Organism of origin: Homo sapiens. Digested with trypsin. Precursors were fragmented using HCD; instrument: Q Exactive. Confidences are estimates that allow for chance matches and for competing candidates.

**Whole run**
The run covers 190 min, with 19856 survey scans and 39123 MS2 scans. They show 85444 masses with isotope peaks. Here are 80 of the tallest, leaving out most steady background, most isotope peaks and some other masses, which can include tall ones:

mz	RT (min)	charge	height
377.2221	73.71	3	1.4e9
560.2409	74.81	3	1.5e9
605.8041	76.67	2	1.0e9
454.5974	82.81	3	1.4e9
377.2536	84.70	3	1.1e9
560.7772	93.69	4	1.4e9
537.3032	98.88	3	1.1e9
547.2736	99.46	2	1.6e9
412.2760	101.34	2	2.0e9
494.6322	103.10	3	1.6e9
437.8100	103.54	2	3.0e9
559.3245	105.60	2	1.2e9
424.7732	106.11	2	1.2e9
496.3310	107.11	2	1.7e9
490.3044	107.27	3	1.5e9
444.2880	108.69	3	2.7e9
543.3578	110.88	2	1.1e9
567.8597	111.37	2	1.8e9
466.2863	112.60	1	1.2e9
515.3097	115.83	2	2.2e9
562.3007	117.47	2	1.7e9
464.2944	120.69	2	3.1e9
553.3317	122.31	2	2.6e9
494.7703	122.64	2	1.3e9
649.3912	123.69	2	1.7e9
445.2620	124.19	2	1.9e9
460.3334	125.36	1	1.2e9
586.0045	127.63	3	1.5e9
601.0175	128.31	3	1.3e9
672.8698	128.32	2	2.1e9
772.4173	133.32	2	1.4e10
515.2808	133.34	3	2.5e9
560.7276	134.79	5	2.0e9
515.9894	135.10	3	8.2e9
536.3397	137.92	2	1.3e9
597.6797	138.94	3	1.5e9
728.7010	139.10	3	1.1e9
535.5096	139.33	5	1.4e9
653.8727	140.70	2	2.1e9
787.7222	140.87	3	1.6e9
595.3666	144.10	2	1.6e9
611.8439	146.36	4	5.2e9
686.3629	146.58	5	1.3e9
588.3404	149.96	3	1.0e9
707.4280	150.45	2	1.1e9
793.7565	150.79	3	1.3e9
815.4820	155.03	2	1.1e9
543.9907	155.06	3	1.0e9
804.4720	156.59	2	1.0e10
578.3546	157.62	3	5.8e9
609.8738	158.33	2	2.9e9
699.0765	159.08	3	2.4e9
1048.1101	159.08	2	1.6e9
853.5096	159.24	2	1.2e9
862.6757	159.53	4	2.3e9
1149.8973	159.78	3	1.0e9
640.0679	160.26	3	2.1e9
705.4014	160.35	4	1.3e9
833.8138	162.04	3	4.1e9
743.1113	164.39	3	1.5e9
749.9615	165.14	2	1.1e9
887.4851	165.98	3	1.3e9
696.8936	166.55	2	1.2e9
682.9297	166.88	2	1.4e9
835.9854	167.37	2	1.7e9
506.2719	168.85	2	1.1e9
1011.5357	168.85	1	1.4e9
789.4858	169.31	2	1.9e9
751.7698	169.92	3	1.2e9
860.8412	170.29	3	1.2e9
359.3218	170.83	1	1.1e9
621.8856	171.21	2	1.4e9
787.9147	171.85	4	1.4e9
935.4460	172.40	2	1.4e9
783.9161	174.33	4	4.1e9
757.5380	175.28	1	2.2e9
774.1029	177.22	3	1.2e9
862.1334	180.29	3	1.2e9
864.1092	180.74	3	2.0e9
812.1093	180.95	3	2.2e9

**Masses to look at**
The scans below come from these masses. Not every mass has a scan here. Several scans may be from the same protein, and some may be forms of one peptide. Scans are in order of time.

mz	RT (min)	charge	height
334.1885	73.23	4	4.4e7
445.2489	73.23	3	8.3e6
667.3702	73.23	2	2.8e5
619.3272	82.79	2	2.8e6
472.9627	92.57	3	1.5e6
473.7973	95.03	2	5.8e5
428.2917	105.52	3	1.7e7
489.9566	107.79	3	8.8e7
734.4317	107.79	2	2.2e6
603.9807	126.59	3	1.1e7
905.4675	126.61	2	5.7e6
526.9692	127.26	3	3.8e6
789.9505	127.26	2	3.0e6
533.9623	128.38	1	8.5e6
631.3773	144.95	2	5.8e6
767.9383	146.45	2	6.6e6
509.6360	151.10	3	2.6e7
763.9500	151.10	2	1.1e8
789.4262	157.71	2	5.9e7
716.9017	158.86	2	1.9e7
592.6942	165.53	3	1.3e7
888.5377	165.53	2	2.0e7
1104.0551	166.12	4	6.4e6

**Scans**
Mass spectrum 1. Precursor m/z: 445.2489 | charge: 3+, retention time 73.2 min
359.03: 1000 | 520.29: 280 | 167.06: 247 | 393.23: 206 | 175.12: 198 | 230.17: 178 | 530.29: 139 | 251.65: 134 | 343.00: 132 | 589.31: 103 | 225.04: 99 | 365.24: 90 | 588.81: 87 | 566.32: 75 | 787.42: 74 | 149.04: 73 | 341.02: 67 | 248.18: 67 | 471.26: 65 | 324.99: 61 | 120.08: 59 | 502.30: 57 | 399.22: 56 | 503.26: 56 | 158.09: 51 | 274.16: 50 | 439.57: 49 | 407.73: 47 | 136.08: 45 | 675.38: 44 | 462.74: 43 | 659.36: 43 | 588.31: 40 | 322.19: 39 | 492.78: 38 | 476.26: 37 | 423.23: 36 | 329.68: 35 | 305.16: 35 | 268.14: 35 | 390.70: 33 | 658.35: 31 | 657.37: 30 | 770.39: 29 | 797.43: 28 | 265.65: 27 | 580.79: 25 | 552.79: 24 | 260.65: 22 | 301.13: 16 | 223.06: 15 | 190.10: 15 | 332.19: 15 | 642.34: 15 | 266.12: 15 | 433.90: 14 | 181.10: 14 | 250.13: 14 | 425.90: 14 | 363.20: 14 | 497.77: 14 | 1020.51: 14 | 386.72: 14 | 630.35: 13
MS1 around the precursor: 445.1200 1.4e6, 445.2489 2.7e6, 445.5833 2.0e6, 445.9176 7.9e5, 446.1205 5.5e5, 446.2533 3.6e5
Peptide: (+229.16)-YHQRPTFR (very strong)
Protein: Filamin-B (FLNB, O75369)
Ions assigned: 120.08 -> immonium F | 136.08 -> immonium Y | 158.09 -> y1-NH3+ | 175.12 -> y1+ | 230.17 -> tag ion | 260.65 -> y4++ | 265.65 -> b2++ | 305.16 -> y2-NH3+ | 322.19 -> y2+ | 329.68 -> b3++ | 365.24 -> a1+ | 393.23 -> b1+ | 399.22 -> b4-NH3++ | 407.73 -> b4++ | 423.23 -> y3+ | 439.57 -> p-NH3+++ | 462.74 -> y7-NH3++ | 471.26 -> y7++ | 497.77 -> b6-H2O++ | 502.30 -> a2+ | 503.26 -> y4-NH3+ | 520.29 -> y4+ | 530.29 -> b2+ | 630.35 -> a3+ | 658.35 -> b3+ | 659.36 -> y5-NH3+ | 787.42 -> y6-NH3+ | 797.43 -> b4-NH3+

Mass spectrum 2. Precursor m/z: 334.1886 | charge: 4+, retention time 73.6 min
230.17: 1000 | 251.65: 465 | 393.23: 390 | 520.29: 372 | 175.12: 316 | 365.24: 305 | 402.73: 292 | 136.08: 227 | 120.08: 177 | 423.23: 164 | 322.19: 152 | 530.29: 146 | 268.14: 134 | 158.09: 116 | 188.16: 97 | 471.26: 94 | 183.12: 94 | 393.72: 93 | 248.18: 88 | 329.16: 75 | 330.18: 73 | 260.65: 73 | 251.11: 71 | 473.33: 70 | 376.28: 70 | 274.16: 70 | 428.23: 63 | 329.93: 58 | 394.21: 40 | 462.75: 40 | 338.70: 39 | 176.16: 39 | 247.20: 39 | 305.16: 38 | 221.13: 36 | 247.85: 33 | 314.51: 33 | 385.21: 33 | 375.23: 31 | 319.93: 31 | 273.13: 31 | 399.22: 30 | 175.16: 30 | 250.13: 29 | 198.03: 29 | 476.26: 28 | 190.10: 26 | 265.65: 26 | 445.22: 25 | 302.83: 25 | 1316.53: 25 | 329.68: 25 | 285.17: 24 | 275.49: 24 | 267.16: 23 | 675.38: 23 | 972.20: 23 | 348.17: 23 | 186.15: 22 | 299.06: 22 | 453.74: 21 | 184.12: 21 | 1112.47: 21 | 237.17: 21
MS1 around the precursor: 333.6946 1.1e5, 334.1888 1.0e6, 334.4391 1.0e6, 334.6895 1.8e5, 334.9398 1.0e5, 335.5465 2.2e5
The same neutral mass as scan 1, at another charge and at about the same time. The peaks in common include scan 1's b2++, b3++, y1+, y2+, y3+, y4+, y4++ and y7++.
Peptide: (+229.16)-YHQRPTFR (very strong)
Protein: Filamin-B (FLNB, O75369)
Ions assigned: 120.08 -> immonium F | 136.08 -> immonium Y | 158.09 -> y1-NH3+ | 175.12 -> y1+ | 230.17 -> tag ion | 260.65 -> y4++ | 265.65 -> b2++ | 285.17 -> internal QR | 305.16 -> y2-NH3+ | 314.51 -> y7+++ | 322.19 -> y2+ | 329.68 -> b3++ | 329.93 -> p-NH3++++ | 330.18 -> y5-NH3++ | 338.70 -> y5++ | 365.24 -> a1+ | 393.23 -> b1+ | 393.72 -> y6-H2O++ | 394.21 -> y6-NH3++ | 399.22 -> b4-NH3++ | 402.73 -> y6++ | 423.23 -> y3+ | 462.75 -> y7-NH3++ | 471.26 -> y7++ | 520.29 -> y4+ | 530.29 -> b2+

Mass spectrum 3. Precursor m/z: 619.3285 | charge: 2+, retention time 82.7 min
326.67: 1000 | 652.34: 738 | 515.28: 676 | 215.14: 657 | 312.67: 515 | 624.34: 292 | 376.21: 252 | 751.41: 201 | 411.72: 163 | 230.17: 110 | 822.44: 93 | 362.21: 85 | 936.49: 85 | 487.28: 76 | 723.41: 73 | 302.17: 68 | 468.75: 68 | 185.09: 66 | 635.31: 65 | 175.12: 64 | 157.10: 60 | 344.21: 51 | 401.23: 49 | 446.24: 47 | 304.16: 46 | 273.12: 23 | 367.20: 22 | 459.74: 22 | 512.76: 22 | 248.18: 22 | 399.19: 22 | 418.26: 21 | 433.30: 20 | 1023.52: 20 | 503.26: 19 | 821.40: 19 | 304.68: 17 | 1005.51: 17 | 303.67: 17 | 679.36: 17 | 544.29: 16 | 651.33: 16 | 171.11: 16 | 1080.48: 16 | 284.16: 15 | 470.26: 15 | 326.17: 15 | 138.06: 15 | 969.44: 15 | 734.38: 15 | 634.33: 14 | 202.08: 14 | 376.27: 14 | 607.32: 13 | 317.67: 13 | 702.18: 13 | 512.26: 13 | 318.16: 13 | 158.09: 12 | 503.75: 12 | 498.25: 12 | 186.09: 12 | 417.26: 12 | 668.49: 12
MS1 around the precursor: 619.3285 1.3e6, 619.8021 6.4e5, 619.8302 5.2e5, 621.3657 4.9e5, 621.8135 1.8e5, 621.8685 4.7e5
Peptide: (+229.16)-NGNHVANSPV (very strong)
Protein: Filamin-B (FLNB, O75369)
Ions assigned: 157.10 -> internal SP-CO | 158.09 -> internal AN-CO | 171.11 -> internal VA | 185.09 -> internal SP | 186.09 -> internal AN | 202.08 -> internal NS | 215.14 -> y2+ | 230.17 -> tag ion | 273.12 -> internal ANS | 284.16 -> y3-H2O+ | 302.17 -> y3+ | 344.21 -> b1+ | 367.20 -> b5-H2O++ | 376.21 -> b5++ | 399.19 -> y4-NH3+ | 401.23 -> b2+ | 411.72 -> b6++ | 459.74 -> b7-H2O++ | 468.75 -> b7++ | 487.28 -> a3+ | 498.25 -> b3-NH3+ | 503.26 -> b8-H2O++ | 503.75 -> b8-NH3++ | 512.26 -> b8++ | 515.28 -> b3+ | 624.34 -> a4+ | 634.33 -> b4-H2O+ | 635.31 -> b4-NH3+ | 652.34 -> b4+ | 723.41 -> a5+ | 734.38 -> b5-NH3+ | 751.41 -> b5+ | 822.44 -> b6+ | 936.49 -> b7+ | 1005.51 -> b8-H2O+ | 1023.52 -> b8+

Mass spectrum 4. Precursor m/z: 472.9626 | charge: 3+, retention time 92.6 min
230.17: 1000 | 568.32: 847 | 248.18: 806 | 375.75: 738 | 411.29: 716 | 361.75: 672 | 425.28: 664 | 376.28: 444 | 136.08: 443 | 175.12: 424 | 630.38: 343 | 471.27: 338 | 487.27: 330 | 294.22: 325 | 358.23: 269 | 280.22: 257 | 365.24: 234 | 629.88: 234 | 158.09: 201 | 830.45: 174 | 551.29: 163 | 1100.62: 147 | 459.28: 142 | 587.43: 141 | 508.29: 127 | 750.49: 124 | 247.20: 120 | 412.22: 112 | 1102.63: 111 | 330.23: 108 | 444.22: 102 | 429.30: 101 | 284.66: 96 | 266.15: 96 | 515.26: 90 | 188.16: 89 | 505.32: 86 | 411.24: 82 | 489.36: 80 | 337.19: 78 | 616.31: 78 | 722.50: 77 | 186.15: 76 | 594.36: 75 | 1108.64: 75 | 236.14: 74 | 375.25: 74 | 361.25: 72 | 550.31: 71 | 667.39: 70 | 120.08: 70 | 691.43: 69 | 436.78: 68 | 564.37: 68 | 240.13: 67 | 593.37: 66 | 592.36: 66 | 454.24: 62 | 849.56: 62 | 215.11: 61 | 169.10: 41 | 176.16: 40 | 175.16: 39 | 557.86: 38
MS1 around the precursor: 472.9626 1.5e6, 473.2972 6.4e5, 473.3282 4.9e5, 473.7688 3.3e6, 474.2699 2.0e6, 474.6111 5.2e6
Peptide: (+229.16)-K(+229.16)YVPPAAGR (very strong)
Protein: Filamin-B (FLNB, O75369)
Ions assigned: 136.08 -> immonium Y | 158.09 -> y1-NH3+ | 175.12 -> y1+ | 215.11 -> y2-NH3+ | 230.17 -> tag ion | 236.14 -> y5++ | 240.13 -> internal PAA | 266.15 -> internal PPA | 284.66 -> y6++ | 294.22 -> b1++ | 337.19 -> internal PPAA | 375.75 -> b2++ | 425.28 -> b3++ | 454.24 -> y5-NH3+ | 471.27 -> y5+ | 551.29 -> y6-NH3+ | 557.86 -> b6++ | 568.32 -> y6+ | 587.43 -> b1+ | 593.37 -> b7++ | 667.39 -> y7+ | 722.50 -> a2+ | 750.49 -> b2+ | 830.45 -> y8+ | 849.56 -> b3+

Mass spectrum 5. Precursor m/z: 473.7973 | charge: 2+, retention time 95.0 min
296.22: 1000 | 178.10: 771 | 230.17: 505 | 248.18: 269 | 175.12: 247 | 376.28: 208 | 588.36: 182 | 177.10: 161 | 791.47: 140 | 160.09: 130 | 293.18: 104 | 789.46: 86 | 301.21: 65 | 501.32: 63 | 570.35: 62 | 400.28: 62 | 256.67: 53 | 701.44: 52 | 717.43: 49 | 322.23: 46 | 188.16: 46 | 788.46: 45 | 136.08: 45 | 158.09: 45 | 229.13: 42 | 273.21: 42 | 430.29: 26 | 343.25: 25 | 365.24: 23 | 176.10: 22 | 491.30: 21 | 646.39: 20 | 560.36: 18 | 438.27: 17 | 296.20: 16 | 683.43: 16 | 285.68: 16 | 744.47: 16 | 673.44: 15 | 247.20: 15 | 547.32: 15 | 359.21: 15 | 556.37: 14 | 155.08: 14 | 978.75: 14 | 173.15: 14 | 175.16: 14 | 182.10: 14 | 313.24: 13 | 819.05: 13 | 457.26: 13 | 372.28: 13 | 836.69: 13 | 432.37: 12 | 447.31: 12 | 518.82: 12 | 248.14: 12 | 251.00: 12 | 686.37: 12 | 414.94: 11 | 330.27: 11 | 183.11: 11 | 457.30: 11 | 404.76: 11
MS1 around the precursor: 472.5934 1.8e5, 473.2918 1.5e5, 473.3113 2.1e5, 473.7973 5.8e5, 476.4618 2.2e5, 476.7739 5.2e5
Peptide: (+229.16)-AVTSIAR (very strong)
Protein: Dihydropyrimidine dehydrogenase [NADP(+)] (DPYD, Q12882)
Ions assigned: 158.09 -> y1-NH3+ | 175.12 -> y1+ | 229.13 -> y2-NH3+ | 230.17 -> tag ion | 273.21 -> a1+ | 301.21 -> b1+ | 372.28 -> a2+ | 400.28 -> b2+ | 501.32 -> b3+ | 547.32 -> y5+ | 560.36 -> a4+ | 570.35 -> b4-H2O+ | 588.36 -> b4+ | 646.39 -> y6+ | 673.44 -> a5+ | 683.43 -> b5-H2O+ | 701.44 -> b5+

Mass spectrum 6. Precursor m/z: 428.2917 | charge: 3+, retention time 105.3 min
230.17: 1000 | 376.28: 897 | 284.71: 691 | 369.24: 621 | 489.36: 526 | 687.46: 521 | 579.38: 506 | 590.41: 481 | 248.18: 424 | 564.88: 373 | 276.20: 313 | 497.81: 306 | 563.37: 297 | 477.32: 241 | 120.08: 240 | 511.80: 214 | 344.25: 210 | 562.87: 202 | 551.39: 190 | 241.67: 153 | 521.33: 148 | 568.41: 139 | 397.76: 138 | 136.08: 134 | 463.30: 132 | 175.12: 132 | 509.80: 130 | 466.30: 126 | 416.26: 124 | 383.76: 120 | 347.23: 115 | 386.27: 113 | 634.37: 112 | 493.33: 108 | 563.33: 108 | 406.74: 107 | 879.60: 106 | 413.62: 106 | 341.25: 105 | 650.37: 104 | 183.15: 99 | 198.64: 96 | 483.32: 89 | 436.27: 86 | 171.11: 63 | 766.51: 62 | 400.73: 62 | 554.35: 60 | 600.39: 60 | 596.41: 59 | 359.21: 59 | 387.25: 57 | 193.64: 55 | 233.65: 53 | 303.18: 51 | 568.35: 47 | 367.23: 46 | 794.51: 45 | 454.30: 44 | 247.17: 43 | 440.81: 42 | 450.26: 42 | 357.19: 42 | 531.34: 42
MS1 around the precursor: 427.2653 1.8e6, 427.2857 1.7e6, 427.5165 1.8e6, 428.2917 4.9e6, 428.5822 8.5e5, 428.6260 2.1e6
Peptide: (+229.16)-RPIPTIK(+229.16) (very strong)
Protein: Dihydropyrimidine dehydrogenase [NADP(+)] (DPYD, Q12882)
Ions assigned: 193.64 -> b1++ | 230.17 -> tag ion | 233.65 -> b2-NH3++ | 347.23 -> b4++ | 376.28 -> y1+ | 386.27 -> b1+ | 397.76 -> b5++ | 454.30 -> b6++ | 466.30 -> b2-NH3+ | 483.32 -> b2+ | 489.36 -> y2+ | 568.41 -> a3+ | 579.38 -> b3-NH3+ | 590.41 -> y3+ | 596.41 -> b3+ | 687.46 -> y4+ | 766.51 -> a5+ | 794.51 -> b5+

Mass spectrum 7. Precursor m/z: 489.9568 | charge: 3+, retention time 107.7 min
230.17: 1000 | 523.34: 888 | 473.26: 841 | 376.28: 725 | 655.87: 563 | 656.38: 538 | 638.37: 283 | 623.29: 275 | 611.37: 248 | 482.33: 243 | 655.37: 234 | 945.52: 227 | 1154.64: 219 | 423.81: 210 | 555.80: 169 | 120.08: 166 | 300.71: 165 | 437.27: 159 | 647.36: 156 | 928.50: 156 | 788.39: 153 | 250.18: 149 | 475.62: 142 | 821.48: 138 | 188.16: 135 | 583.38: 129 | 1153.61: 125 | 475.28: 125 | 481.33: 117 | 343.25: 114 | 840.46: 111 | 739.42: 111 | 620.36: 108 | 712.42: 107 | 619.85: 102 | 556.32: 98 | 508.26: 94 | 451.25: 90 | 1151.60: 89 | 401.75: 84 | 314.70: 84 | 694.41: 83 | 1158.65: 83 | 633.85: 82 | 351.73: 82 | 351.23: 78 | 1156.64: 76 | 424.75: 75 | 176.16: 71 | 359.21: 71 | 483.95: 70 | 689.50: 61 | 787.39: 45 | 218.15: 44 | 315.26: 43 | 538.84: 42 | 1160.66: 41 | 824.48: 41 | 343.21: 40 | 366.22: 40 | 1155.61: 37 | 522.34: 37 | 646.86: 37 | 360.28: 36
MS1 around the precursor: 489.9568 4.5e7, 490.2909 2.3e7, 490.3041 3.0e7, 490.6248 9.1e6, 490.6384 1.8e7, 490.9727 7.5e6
Peptide: (+229.16)-IRETTDFK(+229.16) (very strong)
Protein: Filamin-B (FLNB, O75369)
Ions assigned: 120.08 -> immonium F | 230.17 -> tag ion | 250.18 -> b2++ | 314.70 -> b3++ | 315.26 -> a1+ | 343.25 -> b1+ | 376.28 -> y1+ | 473.26 -> b6++ | 482.33 -> b2-NH3+ | 483.95 -> p-H2O+++ | 523.34 -> y2+ | 611.37 -> b3-NH3+ | 620.36 -> y3-H2O+ | 638.37 -> y3+ | 712.42 -> b4-NH3+ | 739.42 -> y4+ | 840.46 -> y5+ | 928.50 -> b6-NH3+ | 945.52 -> b6+

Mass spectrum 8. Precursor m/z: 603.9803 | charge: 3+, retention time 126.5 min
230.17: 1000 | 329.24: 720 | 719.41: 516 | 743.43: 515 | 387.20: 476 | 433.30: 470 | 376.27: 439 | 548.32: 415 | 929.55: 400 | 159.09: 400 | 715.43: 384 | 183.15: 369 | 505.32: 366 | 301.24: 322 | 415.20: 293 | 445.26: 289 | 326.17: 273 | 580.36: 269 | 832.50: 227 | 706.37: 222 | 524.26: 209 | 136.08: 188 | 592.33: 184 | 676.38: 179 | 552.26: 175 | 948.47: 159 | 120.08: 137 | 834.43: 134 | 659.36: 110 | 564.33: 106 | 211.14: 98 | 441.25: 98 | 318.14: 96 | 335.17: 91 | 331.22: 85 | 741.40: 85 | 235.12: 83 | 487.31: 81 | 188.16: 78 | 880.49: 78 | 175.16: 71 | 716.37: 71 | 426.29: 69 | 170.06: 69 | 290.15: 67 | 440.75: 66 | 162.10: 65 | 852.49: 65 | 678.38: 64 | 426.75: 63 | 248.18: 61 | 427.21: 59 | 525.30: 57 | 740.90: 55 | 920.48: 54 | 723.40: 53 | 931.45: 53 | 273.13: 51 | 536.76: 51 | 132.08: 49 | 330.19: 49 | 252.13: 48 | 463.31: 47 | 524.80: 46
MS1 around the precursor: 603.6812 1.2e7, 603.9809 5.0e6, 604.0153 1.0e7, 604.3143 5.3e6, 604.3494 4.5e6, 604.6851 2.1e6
Peptide: (+229.16)-TNFNQNWQDGK(+229.16) (very strong)
Protein: Filamin-B (FLNB, O75369)
Ions assigned: 120.08 -> immonium F | 159.09 -> immonium W | 230.17 -> tag ion | 331.22 -> b1+ | 376.27 -> y1+ | 433.30 -> y2+ | 445.26 -> b2+ | 548.32 -> y3+ | 564.33 -> a3+ | 592.33 -> b3+ | 659.36 -> y4-NH3+ | 676.38 -> y4+ | 678.38 -> a4+ | 706.37 -> b4+ | 834.43 -> b5+ | 920.48 -> a6+ | 931.45 -> b6-NH3+ | 948.47 -> b6+

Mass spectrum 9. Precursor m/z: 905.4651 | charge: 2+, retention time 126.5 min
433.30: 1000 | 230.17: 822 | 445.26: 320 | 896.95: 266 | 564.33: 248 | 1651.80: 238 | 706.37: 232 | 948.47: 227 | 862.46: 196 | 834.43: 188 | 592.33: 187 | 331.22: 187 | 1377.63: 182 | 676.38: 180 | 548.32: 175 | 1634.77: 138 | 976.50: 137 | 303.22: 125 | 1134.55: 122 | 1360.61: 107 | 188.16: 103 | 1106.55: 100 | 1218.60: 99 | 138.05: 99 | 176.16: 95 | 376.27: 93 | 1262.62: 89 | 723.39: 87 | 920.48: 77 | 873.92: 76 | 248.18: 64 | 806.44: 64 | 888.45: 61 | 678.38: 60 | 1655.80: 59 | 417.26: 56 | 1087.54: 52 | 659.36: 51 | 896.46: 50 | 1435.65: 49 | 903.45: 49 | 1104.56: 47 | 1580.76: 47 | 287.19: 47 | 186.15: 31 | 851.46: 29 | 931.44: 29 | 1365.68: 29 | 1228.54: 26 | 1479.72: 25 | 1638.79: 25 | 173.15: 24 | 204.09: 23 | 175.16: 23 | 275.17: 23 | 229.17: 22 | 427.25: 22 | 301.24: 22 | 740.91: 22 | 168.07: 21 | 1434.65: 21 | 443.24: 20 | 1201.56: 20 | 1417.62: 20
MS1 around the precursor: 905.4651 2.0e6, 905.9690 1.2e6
The same neutral mass as scan 8, in a different charge state and at about the same time. Recurring here: that scan's b3+, b4+, b5+, b6+, y1+, y2+, y3+ and y4+.
Peptide: (+229.16)-TNFNQNWQDGK(+229.16) (very strong)
Protein: Filamin-B (FLNB, O75369)
Ions assigned: 230.17 -> tag ion | 303.22 -> a1+ | 331.22 -> b1+ | 376.27 -> y1+ | 417.26 -> a2+ | 427.25 -> b2-H2O+ | 433.30 -> y2+ | 445.26 -> b2+ | 548.32 -> y3+ | 564.33 -> a3+ | 592.33 -> b3+ | 659.36 -> y4-NH3+ | 676.38 -> y4+ | 678.38 -> a4+ | 706.37 -> b4+ | 806.44 -> a5+ | 834.43 -> b5+ | 862.46 -> y5+ | 896.46 -> p-H2O++ | 896.95 -> p-NH3++ | 920.48 -> a6+ | 931.44 -> b6-NH3+ | 948.47 -> b6+ | 976.50 -> y6+ | 1087.54 -> y7-NH3+ | 1104.56 -> y7+ | 1134.55 -> b7+ | 1218.60 -> y8+ | 1262.62 -> b8+ | 1360.61 -> b9-NH3+ | 1365.68 -> y9+ | 1377.63 -> b9+ | 1417.62 -> b10-NH3+ | 1434.65 -> b10+ | 1479.72 -> y10+

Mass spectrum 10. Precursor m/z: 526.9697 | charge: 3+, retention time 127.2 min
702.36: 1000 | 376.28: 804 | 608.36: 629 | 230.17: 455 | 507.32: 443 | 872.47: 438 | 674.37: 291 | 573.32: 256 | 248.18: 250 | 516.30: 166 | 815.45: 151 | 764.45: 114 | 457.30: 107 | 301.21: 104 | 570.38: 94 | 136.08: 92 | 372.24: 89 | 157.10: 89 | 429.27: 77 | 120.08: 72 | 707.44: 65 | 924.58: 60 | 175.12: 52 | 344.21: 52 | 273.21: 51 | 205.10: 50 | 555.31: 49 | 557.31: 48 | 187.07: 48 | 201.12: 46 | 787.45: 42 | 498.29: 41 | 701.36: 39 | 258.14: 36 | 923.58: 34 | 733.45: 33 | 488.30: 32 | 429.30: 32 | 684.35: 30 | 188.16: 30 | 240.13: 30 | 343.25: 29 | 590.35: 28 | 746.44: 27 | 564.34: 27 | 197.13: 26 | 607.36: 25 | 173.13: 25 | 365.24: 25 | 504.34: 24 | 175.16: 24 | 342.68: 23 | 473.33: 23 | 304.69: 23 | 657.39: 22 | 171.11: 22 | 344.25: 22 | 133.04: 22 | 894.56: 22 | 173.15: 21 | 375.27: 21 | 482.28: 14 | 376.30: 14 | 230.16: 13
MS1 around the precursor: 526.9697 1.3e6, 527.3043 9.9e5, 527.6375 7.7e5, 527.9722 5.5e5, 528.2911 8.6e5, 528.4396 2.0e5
Peptide: (+229.16)-AAGSGELGVTMK(+229.16) (very strong)
Protein: Filamin-B (FLNB, O75369)
Ions assigned: 157.10 -> internal GV | 171.11 -> internal LG | 173.13 -> internal VT-CO | 187.07 -> internal GE | 201.12 -> internal VT | 230.17 -> tag ion | 240.13 -> internal GVT-H2O | 258.14 -> internal GVT | 273.21 -> a1+ | 301.21 -> b1+ | 304.69 -> y3++ | 344.25 -> a2+ | 372.24 -> b2+ | 376.28 -> y1+ | 429.27 -> b3+ | 488.30 -> a4+ | 498.29 -> b4-H2O+ | 507.32 -> y2+ | 516.30 -> b4+ | 555.31 -> b5-H2O+ | 573.32 -> b5+ | 590.35 -> y3-H2O+ | 608.36 -> y3+ | 674.37 -> a6+ | 684.35 -> b6-H2O+ | 702.36 -> b6+ | 707.44 -> y4+ | 746.44 -> y5-H2O+ | 764.45 -> y5+ | 787.45 -> a7+ | 815.45 -> b7+ | 872.47 -> b8+

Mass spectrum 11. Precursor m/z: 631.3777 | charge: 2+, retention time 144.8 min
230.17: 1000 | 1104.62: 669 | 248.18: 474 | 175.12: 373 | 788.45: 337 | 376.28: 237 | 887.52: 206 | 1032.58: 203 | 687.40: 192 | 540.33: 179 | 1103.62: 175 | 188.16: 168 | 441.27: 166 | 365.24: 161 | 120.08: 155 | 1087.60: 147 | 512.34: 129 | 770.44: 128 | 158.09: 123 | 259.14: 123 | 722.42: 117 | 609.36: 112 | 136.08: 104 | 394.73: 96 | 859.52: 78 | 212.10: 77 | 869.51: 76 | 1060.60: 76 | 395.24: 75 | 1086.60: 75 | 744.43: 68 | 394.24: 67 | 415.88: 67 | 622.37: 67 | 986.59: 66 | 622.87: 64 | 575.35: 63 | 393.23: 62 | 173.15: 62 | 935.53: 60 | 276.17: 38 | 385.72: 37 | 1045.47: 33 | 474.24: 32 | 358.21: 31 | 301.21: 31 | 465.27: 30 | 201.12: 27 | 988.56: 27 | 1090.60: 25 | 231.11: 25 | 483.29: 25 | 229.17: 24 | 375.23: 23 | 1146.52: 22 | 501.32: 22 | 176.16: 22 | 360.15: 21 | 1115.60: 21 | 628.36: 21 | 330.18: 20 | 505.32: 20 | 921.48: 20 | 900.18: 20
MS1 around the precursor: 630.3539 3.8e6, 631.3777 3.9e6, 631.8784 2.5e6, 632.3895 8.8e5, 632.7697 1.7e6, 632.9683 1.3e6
Peptide: (+229.16)-PNVFTVVTR (very strong)
Protein: Filamin-B (FLNB, O75369)
Ions assigned: 120.08 -> immonium F | 158.09 -> y1-NH3+ | 175.12 -> y1+ | 230.17 -> tag ion | 259.14 -> y2-NH3+ | 276.17 -> y2+ | 358.21 -> y3-NH3+ | 375.23 -> y3+ | 441.27 -> b2+ | 512.34 -> a3+ | 540.33 -> b3+ | 575.35 -> y5+ | 622.37 -> p-H2O++ | 622.87 -> p-NH3++ | 687.40 -> b4+ | 722.42 -> y6+ | 770.44 -> b5-H2O+ | 788.45 -> b5+ | 859.52 -> a6+ | 869.51 -> b6-H2O+ | 887.52 -> b6+ | 935.53 -> y8+ | 986.59 -> b7+

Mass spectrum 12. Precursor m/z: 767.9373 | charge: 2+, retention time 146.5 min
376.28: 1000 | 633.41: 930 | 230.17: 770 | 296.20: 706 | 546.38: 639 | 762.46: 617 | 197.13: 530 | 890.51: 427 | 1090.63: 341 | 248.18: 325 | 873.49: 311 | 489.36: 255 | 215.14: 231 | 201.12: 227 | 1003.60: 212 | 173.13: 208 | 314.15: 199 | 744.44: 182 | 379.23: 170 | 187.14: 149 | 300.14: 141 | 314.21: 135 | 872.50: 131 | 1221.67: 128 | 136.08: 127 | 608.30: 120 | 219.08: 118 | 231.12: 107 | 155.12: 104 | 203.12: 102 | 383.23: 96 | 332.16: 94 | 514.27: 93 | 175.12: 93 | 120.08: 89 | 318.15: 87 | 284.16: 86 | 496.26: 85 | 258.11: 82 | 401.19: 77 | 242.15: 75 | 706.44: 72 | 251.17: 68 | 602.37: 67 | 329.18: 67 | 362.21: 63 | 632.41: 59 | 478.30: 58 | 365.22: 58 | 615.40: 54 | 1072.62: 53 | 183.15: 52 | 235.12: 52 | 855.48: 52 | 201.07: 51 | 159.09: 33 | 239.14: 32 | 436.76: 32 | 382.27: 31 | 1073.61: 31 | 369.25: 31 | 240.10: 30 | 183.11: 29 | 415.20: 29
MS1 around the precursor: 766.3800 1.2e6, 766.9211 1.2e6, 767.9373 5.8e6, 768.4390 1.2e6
Peptide: LTVMSLQESGLK(+229.16) (very strong)
Protein: Filamin-B (FLNB, O75369)
Ions assigned: 173.13 -> internal TV-CO | 183.11 -> internal TV-H2O | 187.14 -> a2+ | 197.13 -> b2-H2O+ | 201.07 -> internal MS-H2O | 201.12 -> internal TV | 203.12 -> internal VM-CO | 215.14 -> b2+ | 219.08 -> internal MS | 230.17 -> tag ion | 231.12 -> internal VM | 240.10 -> internal QE-H2O | 242.15 -> internal LQ | 258.11 -> internal QE | 296.20 -> b3-H2O+ | 300.14 -> internal VMS-H2O | 314.15 -> internal TVM-H2O | 314.21 -> b3+ | 318.15 -> internal VMS | 329.18 -> internal SLQ | 332.16 -> internal TVM | 376.28 -> y1+ | 436.76 -> y6-H2O++ | 489.36 -> y2+ | 514.27 -> b5-H2O+ | 546.38 -> y3+ | 615.40 -> y4-H2O+ | 633.41 -> y4+ | 744.44 -> y5-H2O+ | 762.46 -> y5+ | 872.50 -> y6-H2O+ | 873.49 -> y6-NH3+ | 890.51 -> y6+ | 1003.60 -> y7+ | 1072.62 -> y8-H2O+ | 1073.61 -> y8-NH3+ | 1090.63 -> y8+ | 1221.67 -> y9+

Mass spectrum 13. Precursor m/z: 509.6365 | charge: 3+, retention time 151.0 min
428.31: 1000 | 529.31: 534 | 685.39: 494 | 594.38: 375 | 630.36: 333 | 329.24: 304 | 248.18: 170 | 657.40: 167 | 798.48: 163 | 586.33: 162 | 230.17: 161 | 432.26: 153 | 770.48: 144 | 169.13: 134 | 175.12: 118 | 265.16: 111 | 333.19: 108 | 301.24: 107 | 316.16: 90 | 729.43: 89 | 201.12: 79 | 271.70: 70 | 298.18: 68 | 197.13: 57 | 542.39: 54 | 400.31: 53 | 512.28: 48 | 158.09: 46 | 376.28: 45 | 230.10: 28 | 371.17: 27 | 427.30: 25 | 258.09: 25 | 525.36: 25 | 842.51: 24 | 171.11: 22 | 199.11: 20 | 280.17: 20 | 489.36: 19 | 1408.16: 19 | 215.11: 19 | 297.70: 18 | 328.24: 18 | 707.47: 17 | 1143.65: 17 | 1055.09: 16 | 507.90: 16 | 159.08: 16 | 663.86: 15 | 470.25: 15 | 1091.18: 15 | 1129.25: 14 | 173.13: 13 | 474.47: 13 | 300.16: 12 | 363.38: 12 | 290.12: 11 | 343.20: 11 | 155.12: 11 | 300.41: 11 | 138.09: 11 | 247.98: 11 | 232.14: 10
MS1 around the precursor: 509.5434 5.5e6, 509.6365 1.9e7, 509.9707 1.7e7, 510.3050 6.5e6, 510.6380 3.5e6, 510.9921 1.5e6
Peptide: (+229.16)-VVPC(+57.02)LVTPVTGR (very strong)
Protein: Filamin-B (FLNB, O75369)
Ions assigned: 158.09 -> y1-NH3+ | 159.08 -> internal TG | 169.13 -> internal VP-CO | 171.11 -> internal TP-CO | 173.13 -> internal VT-CO | 175.12 -> y1+ | 197.13 -> internal VP | 199.11 -> internal TP | 201.12 -> internal VT | 215.11 -> y2-NH3+ | 230.10 -> internal PC(+57.02)-CO | 230.17 -> tag ion | 232.14 -> y2+ | 258.09 -> internal PC(+57.02) | 265.16 -> y5++ | 280.17 -> internal VTP-H2O | 298.18 -> internal VTP | 301.24 -> a1+ | 316.16 -> y3-NH3+ | 329.24 -> b1+ | 333.19 -> y3+ | 371.17 -> internal PC(+57.02)L | 400.31 -> a2+ | 428.31 -> b2+ | 432.26 -> y4+ | 470.25 -> internal VPC(+57.02)L | 512.28 -> y5-NH3+ | 525.36 -> b3+ | 529.31 -> y5+ | 630.36 -> y6+ | 657.40 -> a4+ | 685.39 -> b4+ | 729.43 -> y7+ | 770.48 -> a5+ | 798.48 -> b5+ | 842.51 -> y8+

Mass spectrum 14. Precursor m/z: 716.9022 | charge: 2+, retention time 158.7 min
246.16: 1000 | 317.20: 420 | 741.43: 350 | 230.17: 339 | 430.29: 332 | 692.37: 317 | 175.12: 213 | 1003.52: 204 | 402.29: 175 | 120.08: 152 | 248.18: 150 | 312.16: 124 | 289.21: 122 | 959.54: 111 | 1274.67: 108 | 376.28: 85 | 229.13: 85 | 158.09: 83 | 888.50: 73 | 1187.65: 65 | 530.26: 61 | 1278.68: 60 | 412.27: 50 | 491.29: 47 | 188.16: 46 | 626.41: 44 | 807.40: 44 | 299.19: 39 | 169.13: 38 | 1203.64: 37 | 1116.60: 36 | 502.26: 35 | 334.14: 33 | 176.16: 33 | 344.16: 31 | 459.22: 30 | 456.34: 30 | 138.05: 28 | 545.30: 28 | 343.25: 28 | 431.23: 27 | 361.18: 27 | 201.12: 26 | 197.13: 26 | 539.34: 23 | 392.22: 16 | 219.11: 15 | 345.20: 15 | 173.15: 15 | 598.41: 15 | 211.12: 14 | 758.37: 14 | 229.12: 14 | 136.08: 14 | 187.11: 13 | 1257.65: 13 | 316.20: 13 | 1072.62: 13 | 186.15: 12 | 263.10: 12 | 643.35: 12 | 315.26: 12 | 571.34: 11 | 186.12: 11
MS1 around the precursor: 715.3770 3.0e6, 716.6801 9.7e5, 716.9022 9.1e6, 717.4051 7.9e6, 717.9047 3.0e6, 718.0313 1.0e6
Peptide: (+229.16)-SLPVDFAIDAR (very strong)
Protein: Filamin-B (FLNB, O75369)
Ions assigned: 120.08 -> immonium F | 158.09 -> y1-NH3+ | 169.13 -> internal PV-CO | 175.12 -> y1+ | 197.13 -> internal PV | 201.12 -> internal ID-CO | 219.11 -> internal FA | 229.12 -> internal ID | 229.13 -> y2-NH3+ | 230.17 -> tag ion | 246.16 -> y2+ | 263.10 -> internal DF | 289.21 -> a1+ | 312.16 -> internal PVD | 317.20 -> b1+ | 334.14 -> internal DFA | 344.16 -> y3-NH3+ | 361.18 -> y3+ | 402.29 -> a2+ | 412.27 -> b2-H2O+ | 430.29 -> b2+ | 459.22 -> internal PVDF | 502.26 -> y9++ | 530.26 -> internal PVDFA | 545.30 -> y5+ | 598.41 -> a4+ | 626.41 -> b4+ | 643.35 -> internal PVDFAI | 692.37 -> y6+ | 741.43 -> b5+ | 807.40 -> y7+ | 888.50 -> b6+ | 959.54 -> b7+ | 1003.52 -> y9+ | 1072.62 -> b8+ | 1116.60 -> y10+ | 1187.65 -> b9+

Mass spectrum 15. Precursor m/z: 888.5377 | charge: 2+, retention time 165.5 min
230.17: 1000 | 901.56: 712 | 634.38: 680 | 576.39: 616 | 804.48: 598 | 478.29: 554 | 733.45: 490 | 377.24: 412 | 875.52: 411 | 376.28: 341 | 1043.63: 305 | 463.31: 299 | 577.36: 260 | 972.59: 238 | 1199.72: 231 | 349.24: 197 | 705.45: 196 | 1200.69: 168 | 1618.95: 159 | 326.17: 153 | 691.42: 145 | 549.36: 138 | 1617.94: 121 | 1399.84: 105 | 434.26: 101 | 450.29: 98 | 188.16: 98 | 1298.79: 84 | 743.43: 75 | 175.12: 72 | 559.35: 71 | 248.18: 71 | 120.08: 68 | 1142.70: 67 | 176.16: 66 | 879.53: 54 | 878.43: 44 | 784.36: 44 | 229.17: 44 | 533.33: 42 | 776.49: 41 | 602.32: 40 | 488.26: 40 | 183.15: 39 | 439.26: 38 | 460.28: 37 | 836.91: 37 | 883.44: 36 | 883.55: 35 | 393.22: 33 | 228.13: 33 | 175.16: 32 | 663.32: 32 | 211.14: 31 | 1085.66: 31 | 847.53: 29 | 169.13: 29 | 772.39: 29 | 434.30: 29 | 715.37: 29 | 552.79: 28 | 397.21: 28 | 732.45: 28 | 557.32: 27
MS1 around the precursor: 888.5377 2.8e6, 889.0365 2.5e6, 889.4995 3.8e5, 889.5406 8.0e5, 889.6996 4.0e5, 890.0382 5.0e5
Peptide: (+229.16)-FTVGVAAPLDLSK(+229.16) (very strong)
Protein: Filamin-B (FLNB, O75369)
Ions assigned: 120.08 -> immonium F | 183.15 -> internal PL-CO | 211.14 -> internal PL | 228.13 -> internal GVA | 230.17 -> tag ion | 326.17 -> internal PLD | 349.24 -> a1+ | 376.28 -> y1+ | 377.24 -> b1+ | 397.21 -> internal APLD | 439.26 -> internal PLDL | 450.29 -> a2+ | 460.28 -> b2-H2O+ | 463.31 -> y2+ | 478.29 -> b2+ | 549.36 -> a3+ | 559.35 -> b3-H2O+ | 576.39 -> y3+ | 577.36 -> b3+ | 634.38 -> b4+ | 691.42 -> y4+ | 705.45 -> a5+ | 733.45 -> b5+ | 776.49 -> a6+ | 804.48 -> b6+ | 847.53 -> a7+ | 875.52 -> b7+ | 879.53 -> p-H2O++ | 883.55 -> y6-H2O+ | 901.56 -> y6+ | 972.59 -> y7+ | 1043.63 -> y8+ | 1085.66 -> b9+ | 1142.70 -> y9+ | 1199.72 -> y10+ | 1200.69 -> b10+ | 1298.79 -> y11+ | 1399.84 -> y12+

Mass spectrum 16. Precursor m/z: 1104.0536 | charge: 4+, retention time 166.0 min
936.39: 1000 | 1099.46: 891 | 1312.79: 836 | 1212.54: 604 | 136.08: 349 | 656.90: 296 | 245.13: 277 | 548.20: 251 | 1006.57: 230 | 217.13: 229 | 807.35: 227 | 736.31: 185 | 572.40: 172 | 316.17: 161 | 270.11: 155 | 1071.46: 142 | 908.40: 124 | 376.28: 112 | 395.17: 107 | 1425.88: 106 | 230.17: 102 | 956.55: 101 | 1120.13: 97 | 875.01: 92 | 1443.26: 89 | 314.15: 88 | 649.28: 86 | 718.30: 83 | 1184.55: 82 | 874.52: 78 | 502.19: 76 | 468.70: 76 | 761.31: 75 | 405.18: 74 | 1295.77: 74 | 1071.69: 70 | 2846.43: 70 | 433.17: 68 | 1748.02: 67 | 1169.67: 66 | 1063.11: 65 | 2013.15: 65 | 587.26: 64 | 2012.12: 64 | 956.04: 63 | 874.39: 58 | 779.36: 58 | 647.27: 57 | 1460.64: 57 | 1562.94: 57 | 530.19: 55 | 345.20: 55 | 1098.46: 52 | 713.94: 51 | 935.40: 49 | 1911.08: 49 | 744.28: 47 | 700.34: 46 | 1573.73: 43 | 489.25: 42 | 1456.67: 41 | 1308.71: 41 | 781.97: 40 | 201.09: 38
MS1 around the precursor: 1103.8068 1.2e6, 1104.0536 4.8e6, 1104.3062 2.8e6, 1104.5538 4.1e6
Peptide: (+229.16)-DGSC(+57.02)SAEYIPFAPGDYDVNITYGGAHIPGSPFRVPVK(+229.16) selected as M+1 (very strong)
Protein: Filamin-B (FLNB, O75369)
Ions assigned: 136.08 -> immonium Y | 201.09 -> internal AE | 217.13 -> internal PF-CO | 230.17 -> tag ion | 245.13 -> internal PF | 270.11 -> internal PGD | 316.17 -> internal PFA | 345.20 -> b1+ | 376.28 -> y1+ | 433.17 -> internal PGDY | 489.25 -> b3+ | 548.20 -> internal PGDYD | 572.40 -> y3+ | 647.27 -> internal PGDYDV | 649.28 -> b4+ | 656.90 -> y10++ | 718.30 -> b5-H2O+ | 736.31 -> b5+ | 779.36 -> a6+ | 781.97 -> y12++ | 807.35 -> b6+ | 874.52 -> y15++ | 875.01 -> y15++ M+1 | 908.40 -> a7+ | 936.39 -> b7+ | 956.04 -> y16++ | 956.55 -> y16++ M+1 | 1006.57 -> y17++ | 1063.11 -> y18++ | 1071.46 -> a8+ | 1071.69 -> y7+ | 1099.46 -> b8+ | 1120.13 -> y19++ | 1169.67 -> y20++ | 1184.55 -> a9+ | 1212.54 -> b9+ | 1295.77 -> y10-NH3+ | 1308.71 -> y22++ | 1312.79 -> y10+ | 1425.88 -> y11+ | 1443.26 -> y25++ | 1456.67 -> b11+ | 1562.94 -> y12+ | 1748.02 -> y15+ | 1911.08 -> y16+ | 2012.12 -> y17+

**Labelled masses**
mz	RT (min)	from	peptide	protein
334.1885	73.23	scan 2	(+229.16)-YHQRPTFR	FLNB
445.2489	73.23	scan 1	(+229.16)-YHQRPTFR	FLNB
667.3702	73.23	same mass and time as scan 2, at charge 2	(+229.16)-YHQRPTFR	FLNB
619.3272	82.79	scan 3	(+229.16)-NGNHVANSPV	FLNB
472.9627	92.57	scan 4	(+229.16)-K(+229.16)YVPPAAGR	FLNB
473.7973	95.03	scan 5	(+229.16)-AVTSIAR	DPYD
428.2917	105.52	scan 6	(+229.16)-RPIPTIK(+229.16)	DPYD
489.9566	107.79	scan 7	(+229.16)-IRETTDFK(+229.16)	FLNB
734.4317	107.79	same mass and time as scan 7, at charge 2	(+229.16)-IRETTDFK(+229.16)	FLNB
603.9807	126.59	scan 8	(+229.16)-TNFNQNWQDGK(+229.16)	FLNB
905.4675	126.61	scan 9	(+229.16)-TNFNQNWQDGK(+229.16)	FLNB
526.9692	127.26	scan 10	(+229.16)-AAGSGELGVTMK(+229.16)	FLNB
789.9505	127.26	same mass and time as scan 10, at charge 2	(+229.16)-AAGSGELGVTMK(+229.16)	FLNB
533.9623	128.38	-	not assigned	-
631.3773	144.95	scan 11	(+229.16)-PNVFTVVTR	FLNB
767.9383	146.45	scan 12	LTVMSLQESGLK(+229.16)	FLNB
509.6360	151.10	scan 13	(+229.16)-VVPC(+57.02)LVTPVTGR	FLNB
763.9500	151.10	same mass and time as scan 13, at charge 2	(+229.16)-VVPC(+57.02)LVTPVTGR	FLNB
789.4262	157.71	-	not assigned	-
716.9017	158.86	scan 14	(+229.16)-SLPVDFAIDAR	FLNB
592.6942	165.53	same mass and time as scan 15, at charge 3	(+229.16)-FTVGVAAPLDLSK(+229.16)	FLNB
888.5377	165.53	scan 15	(+229.16)-FTVGVAAPLDLSK(+229.16)	FLNB
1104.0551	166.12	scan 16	(+229.16)-DGSC(+57.02)SAEYIPFAPGDYDVNITYGGAHIPGSPFRVPVK(+229.16) selected as M+1	FLNB

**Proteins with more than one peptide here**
- Scans 1, 2, 3, 4, 7, 8, 9, 10, 11, 12, 13, 14, 15 and 16: 12 peptides of Filamin-B (FLNB, O75369). These scans cover residues 66-73, 159-169, 469-476, 481-492, 810-818, 934-946, 988-999, 1346-1354, 1380-1416, 1535-1545, 1981-1990 and 2290-2301 of its 2602 residues.
- Scans 5 and 6: 2 peptides of Dihydropyrimidine dehydrogenase [NADP(+)] (DPYD, Q12882). These scans cover residues 777-783 and 916-922 of its 1025 residues.